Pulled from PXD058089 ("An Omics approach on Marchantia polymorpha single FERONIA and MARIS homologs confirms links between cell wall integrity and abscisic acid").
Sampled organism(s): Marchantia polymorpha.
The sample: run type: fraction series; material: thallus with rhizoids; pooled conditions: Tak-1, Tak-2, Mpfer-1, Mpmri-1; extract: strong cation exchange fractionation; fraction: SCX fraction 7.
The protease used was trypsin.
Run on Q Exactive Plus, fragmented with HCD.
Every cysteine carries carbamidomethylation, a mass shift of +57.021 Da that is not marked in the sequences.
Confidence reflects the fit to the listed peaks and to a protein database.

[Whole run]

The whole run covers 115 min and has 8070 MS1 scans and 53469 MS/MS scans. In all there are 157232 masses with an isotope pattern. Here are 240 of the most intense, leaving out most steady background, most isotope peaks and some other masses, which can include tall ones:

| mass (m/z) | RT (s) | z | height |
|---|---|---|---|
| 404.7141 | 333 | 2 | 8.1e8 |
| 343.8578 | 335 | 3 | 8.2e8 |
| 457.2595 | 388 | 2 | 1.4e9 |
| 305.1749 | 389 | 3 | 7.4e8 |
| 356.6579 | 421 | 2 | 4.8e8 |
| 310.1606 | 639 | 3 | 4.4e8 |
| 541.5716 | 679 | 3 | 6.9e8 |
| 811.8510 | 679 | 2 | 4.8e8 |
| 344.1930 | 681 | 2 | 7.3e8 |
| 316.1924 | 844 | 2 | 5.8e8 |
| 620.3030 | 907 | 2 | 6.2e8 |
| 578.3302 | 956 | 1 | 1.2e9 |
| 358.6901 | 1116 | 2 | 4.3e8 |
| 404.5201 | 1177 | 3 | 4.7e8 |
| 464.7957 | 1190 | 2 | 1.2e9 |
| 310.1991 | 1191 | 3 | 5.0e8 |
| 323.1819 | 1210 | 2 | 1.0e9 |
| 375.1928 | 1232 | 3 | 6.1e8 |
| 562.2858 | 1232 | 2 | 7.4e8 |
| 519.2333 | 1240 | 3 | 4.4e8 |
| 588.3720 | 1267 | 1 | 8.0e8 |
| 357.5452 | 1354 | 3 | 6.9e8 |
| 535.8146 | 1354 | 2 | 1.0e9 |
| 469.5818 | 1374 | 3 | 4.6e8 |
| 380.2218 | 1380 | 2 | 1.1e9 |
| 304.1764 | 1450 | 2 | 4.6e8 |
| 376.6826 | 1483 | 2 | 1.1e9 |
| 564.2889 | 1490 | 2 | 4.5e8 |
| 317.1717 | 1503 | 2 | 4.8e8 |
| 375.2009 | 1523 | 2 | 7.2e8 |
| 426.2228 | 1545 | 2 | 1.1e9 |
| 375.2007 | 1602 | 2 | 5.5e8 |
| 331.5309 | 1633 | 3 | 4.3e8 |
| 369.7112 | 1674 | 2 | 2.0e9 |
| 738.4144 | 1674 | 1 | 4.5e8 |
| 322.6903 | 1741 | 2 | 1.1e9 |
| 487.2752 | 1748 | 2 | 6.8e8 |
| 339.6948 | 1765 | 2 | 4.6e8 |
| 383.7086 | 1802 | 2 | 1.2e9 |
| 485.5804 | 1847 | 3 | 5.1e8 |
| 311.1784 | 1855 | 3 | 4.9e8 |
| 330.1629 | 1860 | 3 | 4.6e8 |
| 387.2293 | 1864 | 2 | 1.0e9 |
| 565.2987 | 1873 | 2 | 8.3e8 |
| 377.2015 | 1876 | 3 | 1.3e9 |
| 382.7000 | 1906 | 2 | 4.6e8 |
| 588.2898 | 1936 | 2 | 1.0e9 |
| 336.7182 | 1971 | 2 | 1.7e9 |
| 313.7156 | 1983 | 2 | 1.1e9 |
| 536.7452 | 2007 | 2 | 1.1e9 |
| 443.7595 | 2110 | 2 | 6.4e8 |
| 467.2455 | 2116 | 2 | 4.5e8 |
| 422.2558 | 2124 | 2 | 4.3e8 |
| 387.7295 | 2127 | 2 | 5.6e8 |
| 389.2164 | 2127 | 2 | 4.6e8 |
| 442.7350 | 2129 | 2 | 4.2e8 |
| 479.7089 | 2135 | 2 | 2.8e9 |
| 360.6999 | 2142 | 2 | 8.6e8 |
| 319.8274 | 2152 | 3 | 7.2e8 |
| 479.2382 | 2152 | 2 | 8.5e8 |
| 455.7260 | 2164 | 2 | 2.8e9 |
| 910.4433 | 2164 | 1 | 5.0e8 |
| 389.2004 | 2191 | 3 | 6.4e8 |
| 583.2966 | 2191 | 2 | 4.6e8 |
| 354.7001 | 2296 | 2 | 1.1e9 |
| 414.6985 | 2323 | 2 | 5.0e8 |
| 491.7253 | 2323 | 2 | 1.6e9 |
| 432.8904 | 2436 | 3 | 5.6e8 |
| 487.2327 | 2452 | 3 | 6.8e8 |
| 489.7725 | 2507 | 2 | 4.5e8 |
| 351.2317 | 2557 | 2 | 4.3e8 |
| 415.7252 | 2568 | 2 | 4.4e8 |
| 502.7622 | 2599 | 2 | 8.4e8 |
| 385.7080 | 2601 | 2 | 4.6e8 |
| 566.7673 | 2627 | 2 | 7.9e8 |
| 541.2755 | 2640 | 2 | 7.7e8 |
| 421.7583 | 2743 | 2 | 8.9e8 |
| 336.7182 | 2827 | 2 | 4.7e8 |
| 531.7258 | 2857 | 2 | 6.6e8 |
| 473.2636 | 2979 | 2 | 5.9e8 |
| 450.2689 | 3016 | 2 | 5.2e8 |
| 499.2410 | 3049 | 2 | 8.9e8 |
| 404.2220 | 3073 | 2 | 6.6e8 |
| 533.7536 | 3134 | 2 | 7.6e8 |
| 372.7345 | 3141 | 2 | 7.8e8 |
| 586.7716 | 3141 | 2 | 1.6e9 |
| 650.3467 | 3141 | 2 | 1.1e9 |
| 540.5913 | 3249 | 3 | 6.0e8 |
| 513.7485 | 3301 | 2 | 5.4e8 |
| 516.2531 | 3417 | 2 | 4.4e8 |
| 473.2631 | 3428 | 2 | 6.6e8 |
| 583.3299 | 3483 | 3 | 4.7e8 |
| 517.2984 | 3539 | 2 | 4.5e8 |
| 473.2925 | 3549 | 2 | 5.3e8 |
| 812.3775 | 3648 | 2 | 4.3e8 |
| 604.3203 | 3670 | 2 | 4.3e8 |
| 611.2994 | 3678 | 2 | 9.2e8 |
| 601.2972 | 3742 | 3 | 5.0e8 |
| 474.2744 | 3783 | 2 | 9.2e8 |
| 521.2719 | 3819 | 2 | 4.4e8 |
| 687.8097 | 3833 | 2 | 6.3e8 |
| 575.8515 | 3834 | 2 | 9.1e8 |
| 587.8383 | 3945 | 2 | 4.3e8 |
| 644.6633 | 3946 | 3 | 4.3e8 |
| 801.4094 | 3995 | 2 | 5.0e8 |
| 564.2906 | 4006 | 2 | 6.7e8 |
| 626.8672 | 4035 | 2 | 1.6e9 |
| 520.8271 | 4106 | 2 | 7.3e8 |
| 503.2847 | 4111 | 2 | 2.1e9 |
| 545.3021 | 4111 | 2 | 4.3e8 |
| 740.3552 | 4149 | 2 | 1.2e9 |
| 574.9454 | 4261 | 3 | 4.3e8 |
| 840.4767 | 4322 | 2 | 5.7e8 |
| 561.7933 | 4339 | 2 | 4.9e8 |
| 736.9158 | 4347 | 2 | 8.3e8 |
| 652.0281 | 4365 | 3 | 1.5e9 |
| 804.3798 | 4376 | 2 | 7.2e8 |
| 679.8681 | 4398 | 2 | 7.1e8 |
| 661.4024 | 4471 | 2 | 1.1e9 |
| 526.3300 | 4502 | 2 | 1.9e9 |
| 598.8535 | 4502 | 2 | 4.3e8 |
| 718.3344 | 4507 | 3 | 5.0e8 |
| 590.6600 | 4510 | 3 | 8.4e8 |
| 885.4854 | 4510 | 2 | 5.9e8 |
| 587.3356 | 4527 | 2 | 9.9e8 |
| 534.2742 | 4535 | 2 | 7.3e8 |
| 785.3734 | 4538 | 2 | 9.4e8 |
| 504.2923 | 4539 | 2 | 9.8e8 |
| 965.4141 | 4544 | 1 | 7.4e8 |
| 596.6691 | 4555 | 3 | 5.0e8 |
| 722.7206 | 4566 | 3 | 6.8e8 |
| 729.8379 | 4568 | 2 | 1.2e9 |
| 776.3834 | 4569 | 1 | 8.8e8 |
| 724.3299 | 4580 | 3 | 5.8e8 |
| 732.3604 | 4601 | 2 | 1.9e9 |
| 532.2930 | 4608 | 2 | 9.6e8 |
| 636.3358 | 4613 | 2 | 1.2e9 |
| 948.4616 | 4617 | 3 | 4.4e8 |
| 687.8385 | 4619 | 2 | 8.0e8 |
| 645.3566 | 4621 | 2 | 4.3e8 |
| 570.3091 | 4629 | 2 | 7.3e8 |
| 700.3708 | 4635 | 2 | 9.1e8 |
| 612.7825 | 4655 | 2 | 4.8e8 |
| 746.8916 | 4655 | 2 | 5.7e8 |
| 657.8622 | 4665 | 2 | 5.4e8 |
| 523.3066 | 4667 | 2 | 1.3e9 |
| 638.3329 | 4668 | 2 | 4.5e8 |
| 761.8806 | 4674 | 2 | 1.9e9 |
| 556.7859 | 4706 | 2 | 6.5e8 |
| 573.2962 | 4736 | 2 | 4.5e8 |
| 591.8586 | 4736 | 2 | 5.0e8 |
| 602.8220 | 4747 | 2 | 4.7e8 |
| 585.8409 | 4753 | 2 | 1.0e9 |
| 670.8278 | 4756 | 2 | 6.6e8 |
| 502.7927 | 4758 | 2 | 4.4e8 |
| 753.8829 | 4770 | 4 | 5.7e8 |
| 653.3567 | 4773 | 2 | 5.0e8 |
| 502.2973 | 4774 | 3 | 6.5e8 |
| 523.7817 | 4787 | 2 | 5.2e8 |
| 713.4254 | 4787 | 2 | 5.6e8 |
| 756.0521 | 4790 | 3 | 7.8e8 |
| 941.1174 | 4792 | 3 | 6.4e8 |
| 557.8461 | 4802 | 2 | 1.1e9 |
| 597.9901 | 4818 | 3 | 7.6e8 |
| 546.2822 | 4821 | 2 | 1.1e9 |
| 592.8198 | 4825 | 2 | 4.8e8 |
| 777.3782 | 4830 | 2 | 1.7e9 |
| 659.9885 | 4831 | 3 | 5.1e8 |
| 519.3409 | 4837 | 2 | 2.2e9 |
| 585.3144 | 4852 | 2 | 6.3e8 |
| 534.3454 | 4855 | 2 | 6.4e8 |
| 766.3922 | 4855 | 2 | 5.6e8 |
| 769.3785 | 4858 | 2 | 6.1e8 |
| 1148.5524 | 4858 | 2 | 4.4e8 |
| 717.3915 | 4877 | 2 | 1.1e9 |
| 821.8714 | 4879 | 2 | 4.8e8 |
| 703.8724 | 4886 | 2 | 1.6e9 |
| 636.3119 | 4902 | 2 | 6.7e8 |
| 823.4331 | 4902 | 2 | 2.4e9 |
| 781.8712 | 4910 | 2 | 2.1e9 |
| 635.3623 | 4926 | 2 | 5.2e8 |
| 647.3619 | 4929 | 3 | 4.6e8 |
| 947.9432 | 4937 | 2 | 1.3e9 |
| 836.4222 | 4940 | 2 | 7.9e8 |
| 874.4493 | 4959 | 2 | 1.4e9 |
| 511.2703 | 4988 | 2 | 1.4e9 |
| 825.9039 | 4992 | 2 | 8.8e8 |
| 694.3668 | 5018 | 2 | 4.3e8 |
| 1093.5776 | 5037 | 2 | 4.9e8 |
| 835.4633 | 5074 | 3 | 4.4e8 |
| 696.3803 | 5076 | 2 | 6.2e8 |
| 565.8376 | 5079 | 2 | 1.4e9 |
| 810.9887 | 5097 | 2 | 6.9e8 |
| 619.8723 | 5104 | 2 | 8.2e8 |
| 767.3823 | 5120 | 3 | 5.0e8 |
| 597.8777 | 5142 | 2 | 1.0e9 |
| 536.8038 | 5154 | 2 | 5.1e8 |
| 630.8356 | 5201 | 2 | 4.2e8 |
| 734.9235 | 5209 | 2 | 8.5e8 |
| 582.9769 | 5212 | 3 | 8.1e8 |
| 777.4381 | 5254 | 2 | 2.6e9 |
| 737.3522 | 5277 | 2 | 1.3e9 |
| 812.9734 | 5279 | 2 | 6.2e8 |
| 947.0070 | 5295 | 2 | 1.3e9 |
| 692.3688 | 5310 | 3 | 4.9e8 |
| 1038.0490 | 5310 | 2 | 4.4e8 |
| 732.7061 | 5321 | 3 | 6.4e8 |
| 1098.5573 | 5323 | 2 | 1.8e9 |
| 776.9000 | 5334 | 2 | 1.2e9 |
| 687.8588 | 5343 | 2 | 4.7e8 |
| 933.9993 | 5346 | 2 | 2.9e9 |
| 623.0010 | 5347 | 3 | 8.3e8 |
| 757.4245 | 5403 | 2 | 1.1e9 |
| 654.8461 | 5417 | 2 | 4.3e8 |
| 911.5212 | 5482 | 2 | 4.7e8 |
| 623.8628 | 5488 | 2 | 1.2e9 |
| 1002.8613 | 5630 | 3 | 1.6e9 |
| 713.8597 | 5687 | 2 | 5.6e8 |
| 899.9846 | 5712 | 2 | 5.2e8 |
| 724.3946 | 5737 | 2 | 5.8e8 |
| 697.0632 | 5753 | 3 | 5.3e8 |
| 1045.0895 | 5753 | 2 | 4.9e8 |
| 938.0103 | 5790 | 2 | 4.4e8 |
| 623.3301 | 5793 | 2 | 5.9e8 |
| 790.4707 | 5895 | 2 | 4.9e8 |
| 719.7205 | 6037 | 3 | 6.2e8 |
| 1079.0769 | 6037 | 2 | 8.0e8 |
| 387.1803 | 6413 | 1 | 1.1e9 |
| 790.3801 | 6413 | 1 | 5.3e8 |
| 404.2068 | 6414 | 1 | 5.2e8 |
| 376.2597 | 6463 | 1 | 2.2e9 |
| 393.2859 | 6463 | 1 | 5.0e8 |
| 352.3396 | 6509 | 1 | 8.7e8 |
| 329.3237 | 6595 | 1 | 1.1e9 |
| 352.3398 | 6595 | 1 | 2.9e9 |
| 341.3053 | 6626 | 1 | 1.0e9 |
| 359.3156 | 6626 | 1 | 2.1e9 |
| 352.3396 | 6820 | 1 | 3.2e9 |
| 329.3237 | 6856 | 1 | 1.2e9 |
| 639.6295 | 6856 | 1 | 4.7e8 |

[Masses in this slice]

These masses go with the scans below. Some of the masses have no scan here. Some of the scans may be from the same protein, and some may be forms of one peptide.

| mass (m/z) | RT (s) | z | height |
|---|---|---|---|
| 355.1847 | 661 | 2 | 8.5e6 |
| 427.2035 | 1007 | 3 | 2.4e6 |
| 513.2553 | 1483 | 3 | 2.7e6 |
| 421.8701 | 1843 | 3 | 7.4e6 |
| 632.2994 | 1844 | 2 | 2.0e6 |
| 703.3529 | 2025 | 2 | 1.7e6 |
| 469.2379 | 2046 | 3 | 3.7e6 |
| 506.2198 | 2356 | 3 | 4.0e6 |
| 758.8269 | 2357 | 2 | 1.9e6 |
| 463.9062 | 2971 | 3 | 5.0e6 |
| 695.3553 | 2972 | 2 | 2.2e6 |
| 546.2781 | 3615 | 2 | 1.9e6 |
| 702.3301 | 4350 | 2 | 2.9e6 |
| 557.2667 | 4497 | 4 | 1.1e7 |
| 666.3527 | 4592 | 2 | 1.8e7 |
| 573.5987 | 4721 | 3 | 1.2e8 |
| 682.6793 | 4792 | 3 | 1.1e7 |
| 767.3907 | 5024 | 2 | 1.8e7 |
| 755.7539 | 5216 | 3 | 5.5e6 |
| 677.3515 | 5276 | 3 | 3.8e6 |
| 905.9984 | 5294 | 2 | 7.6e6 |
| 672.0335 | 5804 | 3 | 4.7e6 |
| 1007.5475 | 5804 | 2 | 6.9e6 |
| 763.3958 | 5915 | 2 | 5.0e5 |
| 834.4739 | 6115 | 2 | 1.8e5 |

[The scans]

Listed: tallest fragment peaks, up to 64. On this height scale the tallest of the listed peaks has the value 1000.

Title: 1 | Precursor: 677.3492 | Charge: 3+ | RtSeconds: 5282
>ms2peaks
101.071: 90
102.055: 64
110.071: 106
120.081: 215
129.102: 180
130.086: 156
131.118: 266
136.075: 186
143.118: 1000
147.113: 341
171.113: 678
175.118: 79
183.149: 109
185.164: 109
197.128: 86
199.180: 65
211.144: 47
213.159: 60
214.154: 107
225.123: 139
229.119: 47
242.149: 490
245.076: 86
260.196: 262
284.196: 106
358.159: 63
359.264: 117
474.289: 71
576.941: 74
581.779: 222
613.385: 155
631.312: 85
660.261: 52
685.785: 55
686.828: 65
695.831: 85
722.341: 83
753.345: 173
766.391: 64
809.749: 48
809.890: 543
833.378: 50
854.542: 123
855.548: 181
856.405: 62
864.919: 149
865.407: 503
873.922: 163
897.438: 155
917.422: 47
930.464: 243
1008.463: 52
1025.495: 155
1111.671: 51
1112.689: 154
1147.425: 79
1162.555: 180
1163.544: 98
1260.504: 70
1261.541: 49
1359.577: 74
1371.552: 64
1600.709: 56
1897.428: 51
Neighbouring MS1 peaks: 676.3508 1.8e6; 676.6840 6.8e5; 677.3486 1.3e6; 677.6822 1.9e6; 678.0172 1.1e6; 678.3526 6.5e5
First choice: AVIQLDEVHQMYEDVLK (99%)
Ion assignments: 101.071 immonium Q, 102.055 immonium E, 110.071 immonium H, 129.102 y1-H2O+, 130.086 y1-NH3+, 136.075 immonium Y, 143.118 a2+, 147.113 y1+, 171.113 b2+, 185.164 internal VI-CO, 213.159 internal VI, 214.154 internal IQ-CO, 229.119 internal LD, 242.149 internal IQ, 245.076 internal DE, 260.196 y2+, 284.196 b3+, 358.159 internal LDE, 359.264 y3+, 474.289 y4+, 581.779 y9++, 631.312 y10++, 686.828 y11-H2O++, 695.831 y11++, 753.345 y12++, 766.391 y6+, 809.890 y13++, 864.919 y14-H2O++, 865.407 y14-NH3++, 873.922 y14++, 897.438 y7+, 930.464 y15++, 1008.463 y8-NH3+, 1025.495 y8+, 1162.555 y9+

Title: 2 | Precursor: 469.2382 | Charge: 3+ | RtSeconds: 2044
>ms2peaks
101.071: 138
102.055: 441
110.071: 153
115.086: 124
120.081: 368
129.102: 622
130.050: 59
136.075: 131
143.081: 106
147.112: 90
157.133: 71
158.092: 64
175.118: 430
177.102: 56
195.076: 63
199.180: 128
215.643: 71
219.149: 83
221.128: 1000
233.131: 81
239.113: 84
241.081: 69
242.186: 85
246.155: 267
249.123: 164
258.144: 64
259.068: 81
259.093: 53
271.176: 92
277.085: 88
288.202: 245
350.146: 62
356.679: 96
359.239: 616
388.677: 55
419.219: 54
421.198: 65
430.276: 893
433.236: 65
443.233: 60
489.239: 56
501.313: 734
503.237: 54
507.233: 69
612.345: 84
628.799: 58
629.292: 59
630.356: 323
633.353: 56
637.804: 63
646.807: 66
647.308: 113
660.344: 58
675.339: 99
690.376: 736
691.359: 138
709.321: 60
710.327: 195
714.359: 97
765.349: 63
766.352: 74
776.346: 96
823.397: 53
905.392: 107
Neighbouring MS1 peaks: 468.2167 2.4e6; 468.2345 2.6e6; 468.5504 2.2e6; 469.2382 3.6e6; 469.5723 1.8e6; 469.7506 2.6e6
First choice: LKEM[Oxidation]EEEAAALR (99%)
Ion assignments: 102.055 immonium E, 158.092 y1-NH3+, 175.118 y1+, 215.643 y4++, 242.186 b2+, 271.176 y2-NH3+, 288.202 y2+, 359.239 y3+, 388.677 b6++, 430.276 y4+, 501.313 y5+, 612.345 y6-H2O+, 629.292 b5-H2O+, 630.356 y6+, 637.804 y11-H2O++, 646.807 y11++, 647.308 b5+, 776.346 b6+, 905.392 b7+

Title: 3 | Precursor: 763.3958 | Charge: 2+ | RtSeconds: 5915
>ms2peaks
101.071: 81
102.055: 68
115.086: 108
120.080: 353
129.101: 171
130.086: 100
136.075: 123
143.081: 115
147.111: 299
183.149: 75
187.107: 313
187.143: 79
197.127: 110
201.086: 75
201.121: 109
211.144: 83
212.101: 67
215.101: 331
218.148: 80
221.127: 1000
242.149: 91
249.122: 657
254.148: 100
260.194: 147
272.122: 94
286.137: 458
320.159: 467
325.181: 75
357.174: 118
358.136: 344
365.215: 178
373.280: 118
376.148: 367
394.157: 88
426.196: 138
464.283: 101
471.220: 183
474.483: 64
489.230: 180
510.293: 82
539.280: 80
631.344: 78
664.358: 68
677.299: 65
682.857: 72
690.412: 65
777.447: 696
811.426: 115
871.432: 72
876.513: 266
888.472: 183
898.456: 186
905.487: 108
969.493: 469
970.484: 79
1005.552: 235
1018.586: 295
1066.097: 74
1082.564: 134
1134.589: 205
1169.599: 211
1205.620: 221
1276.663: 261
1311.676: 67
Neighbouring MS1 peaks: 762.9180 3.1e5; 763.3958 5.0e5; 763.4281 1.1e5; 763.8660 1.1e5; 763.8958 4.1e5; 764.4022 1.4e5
First choice: DVAASIASFAEVFAK (99%)
Ion assignments: 102.055 immonium E, 120.080 immonium F, 129.101 y1-H2O+, 130.086 y1-NH3+, 147.111 y1+, 187.107 a2+, 201.121 y2-NH3+, 215.101 b2+, 218.148 y2+, 242.149 internal VAA, 286.137 b3+, 357.174 b4+, 365.215 y3+, 426.196 b5-H2O+, 464.283 y4+, 539.280 b6-H2O+, 664.358 y6+, 811.426 y7+, 898.456 y8+, 969.493 y9+, 1082.564 y10+, 1169.599 y11+, 1311.676 y13+
Looks chimeric with: TFAAEEVSSMVLIK, charge 2, m/z 762.91; its peaks: 249.122 b2+, 260.194 y2+, 320.159 b3+, 373.280 y3+, 690.412 y6+, 777.447 y7+, 876.513 y8+, 1005.552 y9+, 1134.589 y10+, 1276.663 y12+

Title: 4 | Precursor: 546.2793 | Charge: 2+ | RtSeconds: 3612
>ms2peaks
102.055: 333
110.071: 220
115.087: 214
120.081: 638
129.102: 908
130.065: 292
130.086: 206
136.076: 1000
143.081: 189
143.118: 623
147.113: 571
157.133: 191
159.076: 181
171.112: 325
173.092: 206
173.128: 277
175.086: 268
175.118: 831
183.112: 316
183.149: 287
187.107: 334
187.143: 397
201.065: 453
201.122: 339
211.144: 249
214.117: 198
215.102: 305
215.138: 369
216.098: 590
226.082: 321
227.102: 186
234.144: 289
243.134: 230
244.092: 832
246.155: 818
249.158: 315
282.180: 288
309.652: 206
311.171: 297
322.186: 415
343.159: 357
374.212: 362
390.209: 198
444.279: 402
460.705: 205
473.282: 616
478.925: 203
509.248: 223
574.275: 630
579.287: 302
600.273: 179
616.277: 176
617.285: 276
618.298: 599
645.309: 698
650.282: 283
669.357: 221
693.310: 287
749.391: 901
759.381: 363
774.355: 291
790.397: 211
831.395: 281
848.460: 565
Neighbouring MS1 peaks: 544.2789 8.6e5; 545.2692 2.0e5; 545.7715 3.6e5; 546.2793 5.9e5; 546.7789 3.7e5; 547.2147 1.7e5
First choice: NEVGLAFDAR (65%); else something else (35%)
Ion assignments: 102.055 immonium E, 120.081 immonium F, 175.118 y1+, 216.098 a2+, 226.082 b2-H2O+, 244.092 b2+, 246.155 y2+, 343.159 b3+, 579.287 y5+, 749.391 y7+, 848.460 y8+

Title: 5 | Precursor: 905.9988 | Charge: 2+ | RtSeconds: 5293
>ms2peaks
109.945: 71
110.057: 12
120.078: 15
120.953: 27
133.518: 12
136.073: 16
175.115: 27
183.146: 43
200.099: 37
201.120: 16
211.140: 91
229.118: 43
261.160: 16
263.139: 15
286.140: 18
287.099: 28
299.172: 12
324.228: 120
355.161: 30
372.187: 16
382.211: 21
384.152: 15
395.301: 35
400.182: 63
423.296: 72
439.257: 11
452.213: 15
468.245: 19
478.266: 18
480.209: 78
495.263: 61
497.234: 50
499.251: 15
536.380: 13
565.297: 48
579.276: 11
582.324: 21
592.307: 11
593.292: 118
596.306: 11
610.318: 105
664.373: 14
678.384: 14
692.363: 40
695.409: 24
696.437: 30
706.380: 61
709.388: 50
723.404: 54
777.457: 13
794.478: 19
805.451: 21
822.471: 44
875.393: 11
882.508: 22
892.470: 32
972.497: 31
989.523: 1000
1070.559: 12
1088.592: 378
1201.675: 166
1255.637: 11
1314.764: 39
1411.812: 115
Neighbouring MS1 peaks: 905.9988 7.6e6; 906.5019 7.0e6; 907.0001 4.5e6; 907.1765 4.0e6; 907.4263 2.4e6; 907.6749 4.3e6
First choice: IDGNPLIVPPMYVVQR (99%)
Ion assignments: 229.118 b2+, 263.139 internal YV, 286.140 b3+, 287.099 internal DGN, 324.228 internal PLI, 372.187 a4+, 382.211 internal GNPL, 384.152 internal DGNP, 400.182 b4+, 423.296 internal PLIV, 480.209 b5-NH3+, 495.263 y8++, 497.234 b5+, 582.324 a6+, 592.307 b6-H2O+, 593.292 b6-NH3+, 610.318 b6+, 664.373 y5+, 695.409 a7+, 706.380 b7-NH3+, 723.404 b7+, 794.478 a8+, 805.451 b8-NH3+, 822.471 b8+, 892.470 y7+, 972.497 y8-NH3+, 989.523 y8+, 1088.592 y9+, 1201.675 y10+, 1314.764 y11+, 1411.812 y12+

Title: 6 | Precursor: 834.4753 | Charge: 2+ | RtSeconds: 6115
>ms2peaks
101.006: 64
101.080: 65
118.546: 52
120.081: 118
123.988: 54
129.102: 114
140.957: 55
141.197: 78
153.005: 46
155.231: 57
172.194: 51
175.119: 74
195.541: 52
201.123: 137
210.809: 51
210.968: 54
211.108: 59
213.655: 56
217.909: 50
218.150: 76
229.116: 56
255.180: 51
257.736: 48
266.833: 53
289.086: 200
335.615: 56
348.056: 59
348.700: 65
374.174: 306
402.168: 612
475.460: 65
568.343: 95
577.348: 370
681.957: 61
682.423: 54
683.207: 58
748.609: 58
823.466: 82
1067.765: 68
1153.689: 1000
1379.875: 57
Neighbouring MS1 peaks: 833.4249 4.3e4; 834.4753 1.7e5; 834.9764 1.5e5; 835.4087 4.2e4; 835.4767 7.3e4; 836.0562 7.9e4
First choice: [Acetyl]-MDLLPGTILQNVLAK (50%); else something else (50%)
Ion assignments: 129.102 y1-H2O+, 201.123 y2-NH3+, 218.150 y2+, 229.116 internal DL, 289.086 b2+, 374.174 a3+, 402.168 b3+, 568.343 y11-H2O++, 577.348 y11++, 1153.689 y11+, 1379.875 y13+

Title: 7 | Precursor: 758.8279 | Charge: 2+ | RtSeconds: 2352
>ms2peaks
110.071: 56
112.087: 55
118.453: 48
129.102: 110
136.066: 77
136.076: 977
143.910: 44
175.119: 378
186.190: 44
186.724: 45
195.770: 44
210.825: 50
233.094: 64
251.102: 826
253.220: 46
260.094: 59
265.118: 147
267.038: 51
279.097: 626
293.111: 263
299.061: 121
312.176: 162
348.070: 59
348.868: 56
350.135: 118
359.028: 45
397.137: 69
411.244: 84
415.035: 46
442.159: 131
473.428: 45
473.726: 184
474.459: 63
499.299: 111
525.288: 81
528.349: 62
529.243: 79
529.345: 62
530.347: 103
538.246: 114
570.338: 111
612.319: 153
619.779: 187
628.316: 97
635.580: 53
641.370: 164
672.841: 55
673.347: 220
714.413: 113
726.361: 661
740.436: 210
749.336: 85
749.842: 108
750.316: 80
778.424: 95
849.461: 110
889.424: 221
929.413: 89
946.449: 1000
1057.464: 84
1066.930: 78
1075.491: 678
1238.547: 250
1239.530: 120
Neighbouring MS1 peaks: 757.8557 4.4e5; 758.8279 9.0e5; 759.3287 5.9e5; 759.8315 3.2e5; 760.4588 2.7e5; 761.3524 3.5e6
First choice: DYYEGYNSNVHR (99%)
Ion assignments: 110.071 immonium H, 112.087 immonium R-NH3, 136.076 immonium Y, 175.119 y1+, 251.102 a2+, 265.118 internal YE-CO, 279.097 b2+, 293.111 internal YE, 312.176 y2+, 350.135 internal YEG, 411.244 y3+, 442.159 b3+, 473.726 y8++, 525.288 y4+, 529.243 y9-H2O++, 538.246 y9++, 612.319 y5+, 619.779 y10++, 726.361 y6+, 750.316 prec-NH3++, 889.424 y7+, 929.413 y8-NH3+, 946.449 y8+, 1075.491 y9+, 1238.547 y10+

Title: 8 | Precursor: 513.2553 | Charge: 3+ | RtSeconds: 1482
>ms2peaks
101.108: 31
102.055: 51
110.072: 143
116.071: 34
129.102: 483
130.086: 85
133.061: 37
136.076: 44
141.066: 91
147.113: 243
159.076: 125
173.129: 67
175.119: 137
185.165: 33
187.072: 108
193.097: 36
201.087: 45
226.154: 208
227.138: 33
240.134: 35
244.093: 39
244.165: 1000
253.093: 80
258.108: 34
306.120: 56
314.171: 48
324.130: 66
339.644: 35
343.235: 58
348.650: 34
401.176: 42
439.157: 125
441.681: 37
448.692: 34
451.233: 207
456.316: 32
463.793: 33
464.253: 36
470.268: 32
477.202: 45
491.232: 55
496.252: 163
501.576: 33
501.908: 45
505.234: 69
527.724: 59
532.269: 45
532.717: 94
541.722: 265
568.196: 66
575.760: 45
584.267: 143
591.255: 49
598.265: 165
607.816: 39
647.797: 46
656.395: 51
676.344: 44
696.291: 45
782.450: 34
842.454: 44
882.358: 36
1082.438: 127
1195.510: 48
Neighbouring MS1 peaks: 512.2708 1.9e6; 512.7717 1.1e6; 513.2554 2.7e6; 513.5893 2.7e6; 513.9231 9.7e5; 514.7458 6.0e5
First choice: GEHDEKGEAEIVPK (99%)
Ion assignments: 101.108 immonium K, 102.055 immonium E, 110.072 immonium H, 129.102 y1-H2O+, 130.086 y1-NH3+, 147.113 y1+, 159.076 a2+, 187.072 b2+, 201.087 internal EA, 226.154 y2-H2O+, 227.138 y2-NH3+, 244.165 y2+, 253.093 internal HD, 258.108 internal GEA, 306.120 b3-H2O+, 314.171 internal AEI, 324.130 b3+, 339.644 b6-H2O++, 343.235 y3+, 348.650 b6++, 439.157 b4+, 441.681 b8++, 451.233 y12+++, 456.316 y4+, 477.202 b9++, 532.717 b10-H2O++, 541.722 b10++, 568.196 b5+, 598.265 b11++, 607.816 y11++, 647.797 b12++, 656.395 y6+, 676.344 y12++, 696.291 b6+, 842.454 y8+, 882.358 b8+, 1082.438 b10+, 1195.510 b11+

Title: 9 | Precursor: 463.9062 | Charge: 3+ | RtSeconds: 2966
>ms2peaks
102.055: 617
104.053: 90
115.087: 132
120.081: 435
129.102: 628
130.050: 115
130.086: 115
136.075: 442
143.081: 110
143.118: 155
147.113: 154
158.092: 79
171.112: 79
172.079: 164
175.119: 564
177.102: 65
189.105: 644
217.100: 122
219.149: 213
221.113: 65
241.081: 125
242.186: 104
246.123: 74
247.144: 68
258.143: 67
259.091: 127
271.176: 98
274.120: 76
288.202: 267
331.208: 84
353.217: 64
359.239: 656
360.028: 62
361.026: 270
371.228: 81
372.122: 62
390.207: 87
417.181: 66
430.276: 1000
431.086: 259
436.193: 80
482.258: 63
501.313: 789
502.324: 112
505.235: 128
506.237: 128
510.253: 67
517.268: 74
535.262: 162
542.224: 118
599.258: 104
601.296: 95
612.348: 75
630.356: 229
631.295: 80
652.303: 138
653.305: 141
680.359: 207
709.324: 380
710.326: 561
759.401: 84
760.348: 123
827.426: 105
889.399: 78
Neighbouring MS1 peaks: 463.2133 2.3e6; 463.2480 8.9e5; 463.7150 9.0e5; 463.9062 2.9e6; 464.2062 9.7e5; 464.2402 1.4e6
Relative to scan 2, the neutral mass is about 16.00 Da lighter. The peaks in common include scan 2's b2+, y1+, y2+, y3+, y4+, y5+ and y6+. Moved by the same mass: that scan's b6+ to 760.348, b7+ to 889.399.
First choice: LKEMEEEAAALR (99%)
Ion assignments: 102.055 immonium E, 104.053 immonium M, 158.092 y1-NH3+, 175.119 y1+, 242.186 b2+, 271.176 y2-NH3+, 288.202 y2+, 353.217 b3-H2O+, 359.239 y3+, 371.228 b3+, 430.276 y4+, 436.193 b7-H2O++, 501.313 y5+, 612.348 y6-H2O+, 630.356 y6+, 759.401 y7+, 760.348 b6+, 889.399 b7+

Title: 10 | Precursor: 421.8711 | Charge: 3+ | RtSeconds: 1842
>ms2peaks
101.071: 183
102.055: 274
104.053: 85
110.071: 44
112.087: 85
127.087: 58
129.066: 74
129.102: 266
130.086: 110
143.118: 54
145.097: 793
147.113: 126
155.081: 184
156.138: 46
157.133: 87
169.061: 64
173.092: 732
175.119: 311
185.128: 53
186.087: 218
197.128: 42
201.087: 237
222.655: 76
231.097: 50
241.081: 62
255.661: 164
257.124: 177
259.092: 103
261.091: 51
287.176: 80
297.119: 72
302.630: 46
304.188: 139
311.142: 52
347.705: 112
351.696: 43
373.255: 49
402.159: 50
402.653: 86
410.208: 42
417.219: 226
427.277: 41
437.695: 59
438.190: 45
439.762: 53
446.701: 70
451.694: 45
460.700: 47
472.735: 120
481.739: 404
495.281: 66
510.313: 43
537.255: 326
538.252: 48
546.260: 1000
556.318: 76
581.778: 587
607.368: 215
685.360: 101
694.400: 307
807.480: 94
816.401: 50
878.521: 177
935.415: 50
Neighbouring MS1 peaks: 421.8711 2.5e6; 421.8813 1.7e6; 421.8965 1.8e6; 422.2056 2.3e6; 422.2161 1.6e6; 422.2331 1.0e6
First choice: TAEEMEEIRR (99%)
Ion assignments: 102.055 immonium E, 104.053 immonium M, 112.087 immonium R-NH3, 145.097 a2+, 155.081 b2-H2O+, 173.092 b2+, 175.119 y1+, 222.655 y3++, 231.097 internal EE-CO, 241.081 internal EE-H2O, 259.092 internal EE, 261.091 internal EM, 287.176 y4++, 351.696 y5++, 417.219 y6++, 427.277 y3-NH3+, 472.735 y7-H2O++, 481.739 y7++, 537.255 y8-H2O++, 546.260 y8++, 556.318 y4-NH3+, 581.778 y9++, 685.360 y5-NH3+, 816.401 y6-NH3+
Looks chimeric with: AEGQAISPHVVR, charge 3, m/z 421.90; its peaks: 201.087 b2+, 373.255 y3+, 510.313 y4+, 607.368 y5+, 694.400 y6+, 807.480 y7+, 878.521 y8+

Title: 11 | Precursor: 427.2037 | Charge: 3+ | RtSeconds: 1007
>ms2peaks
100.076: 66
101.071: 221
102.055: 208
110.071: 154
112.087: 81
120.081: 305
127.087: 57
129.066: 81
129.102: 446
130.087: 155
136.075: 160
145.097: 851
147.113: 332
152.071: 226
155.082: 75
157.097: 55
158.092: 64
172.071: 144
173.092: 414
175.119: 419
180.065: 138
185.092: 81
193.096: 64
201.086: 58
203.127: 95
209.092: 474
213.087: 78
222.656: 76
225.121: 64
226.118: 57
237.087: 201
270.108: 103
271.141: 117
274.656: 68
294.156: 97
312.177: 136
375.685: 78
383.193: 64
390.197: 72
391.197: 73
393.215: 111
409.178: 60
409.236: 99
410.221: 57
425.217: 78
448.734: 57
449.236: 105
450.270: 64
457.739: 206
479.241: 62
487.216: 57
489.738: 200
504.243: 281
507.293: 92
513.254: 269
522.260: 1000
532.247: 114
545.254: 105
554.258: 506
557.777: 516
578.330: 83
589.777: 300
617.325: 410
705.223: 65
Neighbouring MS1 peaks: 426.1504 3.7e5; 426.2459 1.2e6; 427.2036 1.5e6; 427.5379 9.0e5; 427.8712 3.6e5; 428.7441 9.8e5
Relative to scan 10, the neutral mass is about 16.00 Da heavier. Shared peaks include that scan's b2+, y1+ and y3++. Shifted by that mass, divided by the ion's charge: that scan's y6++ to 425.217, y7++ to 489.738, y8++ to 554.258, y9++ to 589.777.
First choice: TAEEM[Oxidation]EEIRR (99%)
Ion assignments: 102.055 immonium E, 112.087 immonium R-NH3, 145.097 a2+, 155.082 b2-H2O+, 158.092 y1-NH3+, 173.092 b2+, 175.119 y1+, 222.656 y3++, 393.215 y6-CH4SO++, 425.217 y6++, 457.739 y7-CH4SO++, 489.738 y7++, 522.260 y8-CH4SO++, 545.254 y8-H2O++, 554.258 y8++, 557.777 y9-CH4SO++, 589.777 y9++

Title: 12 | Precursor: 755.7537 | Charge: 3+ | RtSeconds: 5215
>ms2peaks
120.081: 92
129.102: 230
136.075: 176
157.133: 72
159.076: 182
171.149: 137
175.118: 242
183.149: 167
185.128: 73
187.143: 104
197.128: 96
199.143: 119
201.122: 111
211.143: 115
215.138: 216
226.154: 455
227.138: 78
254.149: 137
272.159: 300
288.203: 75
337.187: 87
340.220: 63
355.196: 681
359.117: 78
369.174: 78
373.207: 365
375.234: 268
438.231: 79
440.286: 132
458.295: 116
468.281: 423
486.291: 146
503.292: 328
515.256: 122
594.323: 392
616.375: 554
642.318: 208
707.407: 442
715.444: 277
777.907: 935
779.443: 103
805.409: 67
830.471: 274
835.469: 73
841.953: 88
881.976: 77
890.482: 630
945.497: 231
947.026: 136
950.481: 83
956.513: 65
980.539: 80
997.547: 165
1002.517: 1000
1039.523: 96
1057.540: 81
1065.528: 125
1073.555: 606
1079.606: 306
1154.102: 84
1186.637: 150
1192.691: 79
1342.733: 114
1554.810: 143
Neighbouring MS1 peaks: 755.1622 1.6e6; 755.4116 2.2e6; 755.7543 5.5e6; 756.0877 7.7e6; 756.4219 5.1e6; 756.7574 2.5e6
First choice: TGLTIPKPN[Deamidated]GVLAGDDVLQSIR (95%)
Ion assignments: 157.133 internal LA-CO, 159.076 b2+, 175.118 y1+, 183.149 internal IP-CO, 185.128 internal LA, 187.143 internal LT-CO, 197.128 internal LT-H2O, 201.122 internal SI, 211.143 internal IP, 215.138 internal LT, 226.154 internal PK, 254.149 b3-H2O+, 272.159 b3+, 288.203 y2+, 355.196 b4-H2O+, 359.117 internal AGDD, 369.174 internal PN[Deamidated]GV, 373.207 b4+, 375.234 y3+, 438.231 internal PKPN[Deamidated], 440.286 internal TIPK, 458.295 a5+, 468.281 b5-H2O+, 486.291 b5+, 503.292 y4+, 594.323 internal PKPN[Deamidated]GV, 616.375 y5+, 715.444 y6+, 777.907 y15++, 830.471 y7+, 841.953 y16++, 881.976 b18++, 890.482 y17++, 945.497 y8+, 947.026 y18++, 980.539 b10+, 997.547 y19++, 1002.517 y9+, 1073.555 y10+, 1079.606 b11+, 1186.637 y11+, 1192.691 b12+, 1342.733 y13+, 1554.810 y15+

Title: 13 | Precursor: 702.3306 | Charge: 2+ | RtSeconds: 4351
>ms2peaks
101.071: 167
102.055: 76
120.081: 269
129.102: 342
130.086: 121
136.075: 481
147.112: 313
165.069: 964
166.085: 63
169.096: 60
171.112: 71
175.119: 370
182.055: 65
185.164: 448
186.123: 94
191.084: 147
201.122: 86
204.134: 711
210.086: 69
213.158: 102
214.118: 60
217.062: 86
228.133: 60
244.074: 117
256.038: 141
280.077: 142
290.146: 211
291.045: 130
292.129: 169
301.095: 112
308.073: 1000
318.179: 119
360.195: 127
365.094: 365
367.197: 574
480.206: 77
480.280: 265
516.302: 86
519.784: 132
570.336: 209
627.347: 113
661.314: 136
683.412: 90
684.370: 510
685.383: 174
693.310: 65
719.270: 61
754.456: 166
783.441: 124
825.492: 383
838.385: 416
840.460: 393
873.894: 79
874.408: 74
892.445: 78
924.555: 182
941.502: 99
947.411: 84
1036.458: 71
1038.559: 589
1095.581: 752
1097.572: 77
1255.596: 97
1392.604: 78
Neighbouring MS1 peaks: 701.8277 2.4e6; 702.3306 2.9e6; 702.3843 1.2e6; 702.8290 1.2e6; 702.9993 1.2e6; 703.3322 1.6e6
First choice: M[Oxidation]CGPTGVGFLYGK with an M+1 precursor (99%)
Ion assignments: 120.081 immonium F, 129.102 y1-H2O+, 130.086 y1-NH3+, 136.075 immonium Y, 147.112 y1+, 186.123 y2-H2O+, 204.134 y2+, 214.118 internal GVG, 244.074 b2-CH4SO+, 280.077 a2+, 301.095 b3-CH4SO+, 308.073 b2+, 318.179 internal GFL, 365.094 b3+, 367.197 y3+, 480.280 y4+, 519.784 y10++, 627.347 y5+, 684.370 y6+, 693.310 prec-NH3++, 783.441 y7+, 840.460 y8+, 941.502 y9+, 1036.458 b10+, 1038.559 y10+, 1095.581 y11+

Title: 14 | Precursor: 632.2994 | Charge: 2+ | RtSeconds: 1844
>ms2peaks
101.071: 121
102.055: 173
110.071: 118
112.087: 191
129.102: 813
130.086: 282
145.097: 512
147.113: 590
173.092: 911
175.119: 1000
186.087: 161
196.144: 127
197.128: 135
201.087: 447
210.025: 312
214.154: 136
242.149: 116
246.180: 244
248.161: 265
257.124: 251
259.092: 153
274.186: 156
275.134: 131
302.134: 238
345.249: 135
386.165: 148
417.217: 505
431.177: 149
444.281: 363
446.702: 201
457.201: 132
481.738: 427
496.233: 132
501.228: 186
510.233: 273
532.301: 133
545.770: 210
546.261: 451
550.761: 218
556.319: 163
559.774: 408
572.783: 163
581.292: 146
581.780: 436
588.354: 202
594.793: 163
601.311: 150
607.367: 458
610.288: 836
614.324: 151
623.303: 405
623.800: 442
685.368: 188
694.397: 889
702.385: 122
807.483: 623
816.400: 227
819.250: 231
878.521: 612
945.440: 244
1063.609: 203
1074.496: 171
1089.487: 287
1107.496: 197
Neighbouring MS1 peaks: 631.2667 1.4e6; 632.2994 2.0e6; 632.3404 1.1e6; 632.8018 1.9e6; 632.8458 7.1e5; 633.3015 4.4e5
Same neutral mass as scan 10, at another charge and at about the same time. The peaks in common include that scan's b2+, y1+, y6++, y7++, y8++ and y9++.
First choice: TAEEMEEIRR (90%)
Ion assignments: 102.055 immonium E, 112.087 immonium R-NH3, 145.097 a2+, 173.092 b2+, 175.119 y1+, 302.134 b3+, 417.217 y6++, 431.177 b4+, 481.738 y7++, 546.261 y8++, 556.319 y4-NH3+, 581.780 y9++, 623.303 prec-H2O++, 623.800 prec-H2O++ isotope, 685.368 y5-NH3+, 702.385 y5+, 816.400 y6-NH3+, 945.440 y7-NH3+, 1074.496 y8-NH3+, 1089.487 b9+
Looks chimeric with: AEGQAISPHVVR, charge 2, m/z 632.34; its peaks: 201.087 b2+, 274.186 y2+, 386.165 b4+, 457.201 b5+, 607.367 y5+, 694.397 y6+, 807.483 y7+, 878.521 y8+

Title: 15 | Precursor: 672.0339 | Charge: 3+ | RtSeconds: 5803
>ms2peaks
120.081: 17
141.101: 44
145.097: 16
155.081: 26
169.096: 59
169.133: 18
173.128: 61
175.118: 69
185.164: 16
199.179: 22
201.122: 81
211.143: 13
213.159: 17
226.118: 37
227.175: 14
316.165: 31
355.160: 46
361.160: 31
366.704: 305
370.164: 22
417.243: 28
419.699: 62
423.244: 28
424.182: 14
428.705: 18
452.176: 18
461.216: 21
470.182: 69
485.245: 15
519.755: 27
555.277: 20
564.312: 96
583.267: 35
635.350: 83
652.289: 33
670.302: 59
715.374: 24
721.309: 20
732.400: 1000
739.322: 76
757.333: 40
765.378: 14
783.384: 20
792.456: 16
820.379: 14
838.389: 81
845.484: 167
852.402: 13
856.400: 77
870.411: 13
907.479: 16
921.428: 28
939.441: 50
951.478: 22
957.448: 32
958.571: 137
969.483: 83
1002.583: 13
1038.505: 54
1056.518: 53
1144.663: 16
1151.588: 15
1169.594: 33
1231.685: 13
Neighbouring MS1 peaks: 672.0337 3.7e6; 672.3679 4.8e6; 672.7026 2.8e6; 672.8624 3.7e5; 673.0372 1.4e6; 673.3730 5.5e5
First choice: LSPGAEDLSSVLLPAFIER (99%)
Ion assignments: 120.081 immonium F, 141.101 internal PA-CO, 155.081 internal PG, 169.096 internal PA, 173.128 a2+, 175.118 y1+, 185.164 internal VL-CO, 199.179 internal LL-CO, 201.122 b2+, 211.143 internal LP, 213.159 internal VL, 226.118 internal PGA, 227.175 internal LL, 316.165 internal PAF, 355.160 internal PGAE, 366.704 y6++, 417.243 y3+, 423.244 y7++, 555.277 b6+, 564.312 y4+, 583.267 internal PGAEDL, 635.350 y5+, 652.289 b7-H2O+, 670.302 b7+, 715.374 y6-NH3+, 732.400 y6+, 765.378 b8-H2O+, 783.384 b8+, 845.484 y7+, 852.402 b9-H2O+, 870.411 b9+, 907.479 y17++, 939.441 b10-H2O+, 957.448 b10+, 958.571 y8+, 1038.505 b11-H2O+, 1056.518 b11+, 1144.663 y10+, 1151.588 b12-H2O+, 1169.594 b12+, 1231.685 y11+

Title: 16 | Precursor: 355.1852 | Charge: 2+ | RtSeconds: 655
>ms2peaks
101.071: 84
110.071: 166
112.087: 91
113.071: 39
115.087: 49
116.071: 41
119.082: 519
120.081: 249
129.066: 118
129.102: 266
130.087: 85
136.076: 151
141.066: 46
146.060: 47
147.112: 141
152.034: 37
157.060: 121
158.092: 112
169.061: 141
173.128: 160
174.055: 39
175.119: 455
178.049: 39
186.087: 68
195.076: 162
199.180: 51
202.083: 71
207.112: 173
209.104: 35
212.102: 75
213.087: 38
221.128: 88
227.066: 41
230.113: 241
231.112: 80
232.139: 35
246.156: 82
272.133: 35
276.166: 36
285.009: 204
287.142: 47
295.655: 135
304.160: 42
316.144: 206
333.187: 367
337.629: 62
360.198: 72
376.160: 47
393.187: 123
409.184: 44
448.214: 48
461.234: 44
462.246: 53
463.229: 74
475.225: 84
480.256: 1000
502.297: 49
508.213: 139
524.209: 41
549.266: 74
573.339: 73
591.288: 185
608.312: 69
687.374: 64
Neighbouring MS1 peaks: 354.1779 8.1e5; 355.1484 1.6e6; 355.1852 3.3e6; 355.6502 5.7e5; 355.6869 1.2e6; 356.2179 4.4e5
First choice: SAAFTGR (25%); else something else (75%)
Ion assignments: 112.087 immonium R-NH3, 120.081 immonium F, 141.066 b2-H2O+, 158.092 y1-NH3+, 175.119 y1+, 212.102 b3-H2O+, 230.113 b3+, 232.139 y2+, 333.187 y3+, 462.246 y4-H2O+, 463.229 y4-NH3+, 480.256 y4+

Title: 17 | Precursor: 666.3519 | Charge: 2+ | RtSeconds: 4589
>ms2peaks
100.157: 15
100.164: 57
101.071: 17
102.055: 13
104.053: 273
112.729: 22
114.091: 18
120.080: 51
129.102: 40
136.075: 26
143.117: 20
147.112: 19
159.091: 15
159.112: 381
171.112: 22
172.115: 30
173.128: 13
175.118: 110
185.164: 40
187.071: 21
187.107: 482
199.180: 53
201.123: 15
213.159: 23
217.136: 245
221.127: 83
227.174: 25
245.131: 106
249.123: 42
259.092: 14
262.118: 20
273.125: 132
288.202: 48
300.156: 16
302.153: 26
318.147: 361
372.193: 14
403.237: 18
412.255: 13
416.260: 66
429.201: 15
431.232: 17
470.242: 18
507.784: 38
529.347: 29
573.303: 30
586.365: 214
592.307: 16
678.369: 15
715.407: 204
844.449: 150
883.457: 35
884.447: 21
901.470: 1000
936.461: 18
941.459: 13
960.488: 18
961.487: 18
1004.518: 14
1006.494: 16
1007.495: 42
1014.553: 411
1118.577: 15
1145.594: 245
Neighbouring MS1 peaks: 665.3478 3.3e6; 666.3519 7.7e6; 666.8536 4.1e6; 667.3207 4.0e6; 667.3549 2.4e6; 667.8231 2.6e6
First choice: SVMLGEEGLQLR (99%)
Ion assignments: 101.071 immonium Q, 102.055 immonium E, 104.053 immonium M, 143.117 internal LG-CO, 159.112 a2+, 171.112 internal LG, 175.118 y1+, 187.071 internal GE, 187.107 b2+, 217.136 internal ML-CO, 245.131 internal ML, 259.092 internal EE, 288.202 y2+, 300.156 internal LGE, 302.153 internal MLG, 318.147 b3+, 403.237 a4+, 412.255 internal GLQL, 416.260 y3+, 431.232 b4+, 470.242 b5-H2O+, 507.784 y9++, 529.347 y4+, 573.303 y10++, 586.365 y5+, 715.407 y6+, 844.449 y7+, 883.457 y8-H2O+, 884.447 y8-NH3+, 901.470 y8+, 1014.553 y9+, 1145.594 y10+

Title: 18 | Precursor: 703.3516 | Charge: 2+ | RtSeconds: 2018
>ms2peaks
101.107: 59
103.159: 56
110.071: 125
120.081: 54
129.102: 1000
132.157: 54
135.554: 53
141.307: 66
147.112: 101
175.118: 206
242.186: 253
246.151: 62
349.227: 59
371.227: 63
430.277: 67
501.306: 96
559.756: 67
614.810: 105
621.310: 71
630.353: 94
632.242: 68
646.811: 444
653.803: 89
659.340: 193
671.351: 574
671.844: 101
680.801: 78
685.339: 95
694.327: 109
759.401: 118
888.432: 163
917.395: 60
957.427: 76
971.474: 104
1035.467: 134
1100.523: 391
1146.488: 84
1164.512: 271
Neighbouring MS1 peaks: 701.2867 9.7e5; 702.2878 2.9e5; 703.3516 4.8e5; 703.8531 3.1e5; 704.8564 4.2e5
Same neutral mass as scan 2, at another charge and at about the same time. Recurring here: that scan's b2+, y1+, y4+, y5+, y6+ and y11++.
First choice: LKEM[Oxidation]EEEAAALR (99%)
Ion assignments: 101.107 immonium K, 175.118 y1+, 242.186 b2+, 371.227 b3+, 430.277 y4+, 501.306 y5+, 559.756 b10++, 614.810 y11-CH4SO++, 630.353 y6+, 646.811 y11++, 671.351 prec-CH4SO++, 759.401 y7+, 888.432 y8+, 971.474 y9-CH4SO+, 1035.467 y9+, 1100.523 y10-CH4SO+, 1146.488 y10-H2O+, 1164.512 y10+

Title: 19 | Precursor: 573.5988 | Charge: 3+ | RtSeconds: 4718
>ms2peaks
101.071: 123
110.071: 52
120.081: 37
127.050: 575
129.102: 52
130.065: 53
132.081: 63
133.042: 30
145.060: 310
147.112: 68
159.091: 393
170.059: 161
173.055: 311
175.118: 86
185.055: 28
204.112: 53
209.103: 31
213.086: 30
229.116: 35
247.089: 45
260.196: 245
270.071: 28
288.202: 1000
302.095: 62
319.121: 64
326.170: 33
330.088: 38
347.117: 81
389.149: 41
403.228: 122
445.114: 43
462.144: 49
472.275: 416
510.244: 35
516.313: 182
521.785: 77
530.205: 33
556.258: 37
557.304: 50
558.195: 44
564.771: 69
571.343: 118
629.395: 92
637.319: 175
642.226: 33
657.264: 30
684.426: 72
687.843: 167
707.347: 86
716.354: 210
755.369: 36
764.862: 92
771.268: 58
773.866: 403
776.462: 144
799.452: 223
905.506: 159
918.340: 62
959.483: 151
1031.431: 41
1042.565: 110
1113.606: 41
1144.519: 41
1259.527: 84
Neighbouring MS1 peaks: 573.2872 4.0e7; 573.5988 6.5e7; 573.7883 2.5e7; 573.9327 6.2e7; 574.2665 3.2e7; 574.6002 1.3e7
First choice: no reliable match
Some peaks fit a peptide that may have been co-isolated: WCDIVPDLK, charge 2, m/z 573.29; its peaks: 147.112 y1+, 260.196 y2+, 347.117 b2+, 462.144 b3+, 472.275 y4+, 571.343 y5+, 684.426 y6+, 799.452 y7+, 959.483 y8+

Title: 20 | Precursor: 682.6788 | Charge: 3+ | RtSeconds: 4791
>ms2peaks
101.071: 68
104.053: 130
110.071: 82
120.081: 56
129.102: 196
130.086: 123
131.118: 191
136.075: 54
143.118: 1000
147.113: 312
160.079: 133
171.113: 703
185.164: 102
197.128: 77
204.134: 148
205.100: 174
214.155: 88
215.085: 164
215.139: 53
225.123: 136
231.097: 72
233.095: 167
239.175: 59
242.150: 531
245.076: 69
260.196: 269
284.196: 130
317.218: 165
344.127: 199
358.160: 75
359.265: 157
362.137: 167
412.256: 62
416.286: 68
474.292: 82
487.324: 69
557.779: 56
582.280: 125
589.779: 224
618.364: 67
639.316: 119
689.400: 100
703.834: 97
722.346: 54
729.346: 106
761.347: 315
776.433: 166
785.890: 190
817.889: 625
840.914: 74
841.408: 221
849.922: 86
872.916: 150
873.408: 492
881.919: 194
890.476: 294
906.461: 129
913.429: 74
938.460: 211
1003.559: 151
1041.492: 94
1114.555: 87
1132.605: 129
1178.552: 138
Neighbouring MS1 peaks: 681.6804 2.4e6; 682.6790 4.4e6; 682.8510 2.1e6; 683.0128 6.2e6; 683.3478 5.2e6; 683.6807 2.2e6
Compared with scan 1, this peptide measures about 15.99 Da heavier. Recurring here: scan 1's b2+, b3+, y1+, y2+, y3+ and y4+. Moved by the same mass, divided by the ion's charge: scan 1's y7+ to 913.429, y8+ to 1041.492, y9+ to 1178.552, y9++ to 589.779, y10++ to 639.316.
First choice: AVIQLDEVHQM[Oxidation]YEDVLK (99%)
Ion assignments: 101.071 immonium Q, 104.053 immonium M, 110.071 immonium H, 129.102 y1-H2O+, 130.086 y1-NH3+, 136.075 immonium Y, 143.118 a2+, 147.113 y1+, 171.113 b2+, 214.155 internal IQ-CO, 242.150 internal IQ, 245.076 internal DE, 260.196 y2+, 284.196 b3+, 358.160 internal LDE, 359.265 y3+, 412.256 b4+, 474.292 y4+, 557.779 y9-CH4SO++, 589.779 y9++, 639.316 y10++, 703.834 y11++, 722.346 b12++, 729.346 y12-CH4SO++, 761.347 y12++, 785.890 y13-CH4SO++, 817.889 y13++, 849.922 y14-CH4SO++, 872.916 y14-H2O++, 873.408 y14-NH3++, 881.919 y14++, 906.461 y15-CH4SO++, 913.429 y7+, 938.460 y15++, 1041.492 y8+, 1114.555 y9-CH4SO+, 1178.552 y9+
Looks chimeric with: MTELNSAMAVLGK, charge 2, m/z 682.85; its peaks: 204.134 y2+, 233.095 b2+, 317.218 y3+, 362.137 b3+, 416.286 y4+, 487.324 y5+, 618.364 y6+, 689.400 y7+, 776.433 y8+, 890.476 y9+, 1003.559 y10+, 1132.605 y11+

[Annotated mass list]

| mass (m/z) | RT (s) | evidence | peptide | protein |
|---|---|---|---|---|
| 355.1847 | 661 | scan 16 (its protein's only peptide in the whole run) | SAAFTGR (only a guess) | Ribosomal protein S3 C-terminal domain-containing protein (A0AAF6ALP1), if the peptide is right (rests on one peptide) |
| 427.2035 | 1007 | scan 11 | TAEEM[Oxidation]EEIRR | 5'-3' exoribonuclease (A0AAF6AYT9) |
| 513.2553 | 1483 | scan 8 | GEHDEKGEAEIVPK | 5'-3' exoribonuclease (A0AAF6AYT9) |
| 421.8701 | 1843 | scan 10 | TAEEMEEIRR | 5'-3' exoribonuclease (A0AAF6AYT9) |
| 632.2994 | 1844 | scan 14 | TAEEMEEIRR | 5'-3' exoribonuclease (A0AAF6AYT9) |
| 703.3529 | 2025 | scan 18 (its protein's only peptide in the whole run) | LKEM[Oxidation]EEEAAALR | RRM domain-containing protein (A0A176W5I1) (rests on one peptide) |
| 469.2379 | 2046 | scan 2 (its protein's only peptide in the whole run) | LKEM[Oxidation]EEEAAALR | RRM domain-containing protein (A0A176W5I1) (rests on one peptide) |
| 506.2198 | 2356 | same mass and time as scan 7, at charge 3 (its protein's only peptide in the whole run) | DYYEGYNSNVHR | cysteine desulfurase (A0AAF6BLM7) (rests on one peptide) |
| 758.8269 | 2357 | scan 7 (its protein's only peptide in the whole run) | DYYEGYNSNVHR | cysteine desulfurase (A0AAF6BLM7) (rests on one peptide) |
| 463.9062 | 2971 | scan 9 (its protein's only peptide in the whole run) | LKEMEEEAAALR | RRM domain-containing protein (A0A176W5I1) (rests on one peptide) |
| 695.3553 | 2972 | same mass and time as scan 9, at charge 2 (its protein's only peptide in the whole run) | LKEMEEEAAALR | RRM domain-containing protein (A0A176W5I1) (rests on one peptide) |
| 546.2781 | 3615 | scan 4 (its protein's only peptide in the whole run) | NEVGLAFDAR (uncertain) | Pyrroloquinoline quinone-dependent pyranose dehydrogenase beta-propeller domain-containing protein (A0A176VNN7), if the peptide is right (rests on one peptide) |
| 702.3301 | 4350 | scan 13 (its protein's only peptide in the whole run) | M[Oxidation]CGPTGVGFLYGK with an M+1 precursor | cysteine desulfurase (A0AAF6BLM7) (rests on one peptide) |
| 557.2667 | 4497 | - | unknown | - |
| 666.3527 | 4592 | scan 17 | SVMLGEEGLQLR | Glycosyltransferase (A0A176VB69) |
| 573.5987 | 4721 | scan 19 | unknown | - |
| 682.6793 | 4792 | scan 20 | AVIQLDEVHQM[Oxidation]YEDVLK | Uncharacterized protein (A0A176W693) |
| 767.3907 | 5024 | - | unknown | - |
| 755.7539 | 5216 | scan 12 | TGLTIPKPN[Deamidated]GVLAGDDVLQSIR | Glycosyltransferase (A0A176VB69) |
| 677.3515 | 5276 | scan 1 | AVIQLDEVHQMYEDVLK | Uncharacterized protein (A0A176W693) |
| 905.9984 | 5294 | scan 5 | IDGNPLIVPPMYVVQR | Uncharacterized protein (A0A176W693) |
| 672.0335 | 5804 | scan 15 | LSPGAEDLSSVLLPAFIER | Glycosyltransferase (A0A176VB69) |
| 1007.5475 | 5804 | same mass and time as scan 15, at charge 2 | LSPGAEDLSSVLLPAFIER | Glycosyltransferase (A0A176VB69) |
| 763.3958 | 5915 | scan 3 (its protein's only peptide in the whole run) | DVAASIASFAEVFAK | Myb/SANT-like DNA-binding domain-containing protein (A0A176W803) (rests on one peptide) |
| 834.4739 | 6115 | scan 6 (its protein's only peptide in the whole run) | [Acetyl]-MDLLPGTILQNVLAK (only a guess) | F-box domain-containing protein (A0A176WLG0), if the peptide is right (rests on one peptide) |

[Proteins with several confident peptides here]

- Scans 1, 5 and 20: 2 peptides of Uncharacterized protein (AXG93_1335s1320, A0A176W693). These scans cover residues 82-98 and 354-369 of its 464 residues.
- Scans 7 and 13: 2 peptides of cysteine desulfurase (Mp_5g23930, A0AAF6BLM7). These scans cover residues 137-148 and 319-331 of its 507 residues.
- Scans 8, 10, 11 and 14: 2 peptides of 5'-3' exoribonuclease (Mp_3g08820, A0AAF6AYT9). These scans cover residues 286-299 and 472-481 of its 985 residues.
- Scans 12, 15 and 17: 3 peptides of Glycosyltransferase (AXG93_406s1040, A0A176VB69). These scans cover residues 308-326 and 446-479 of its 515 residues.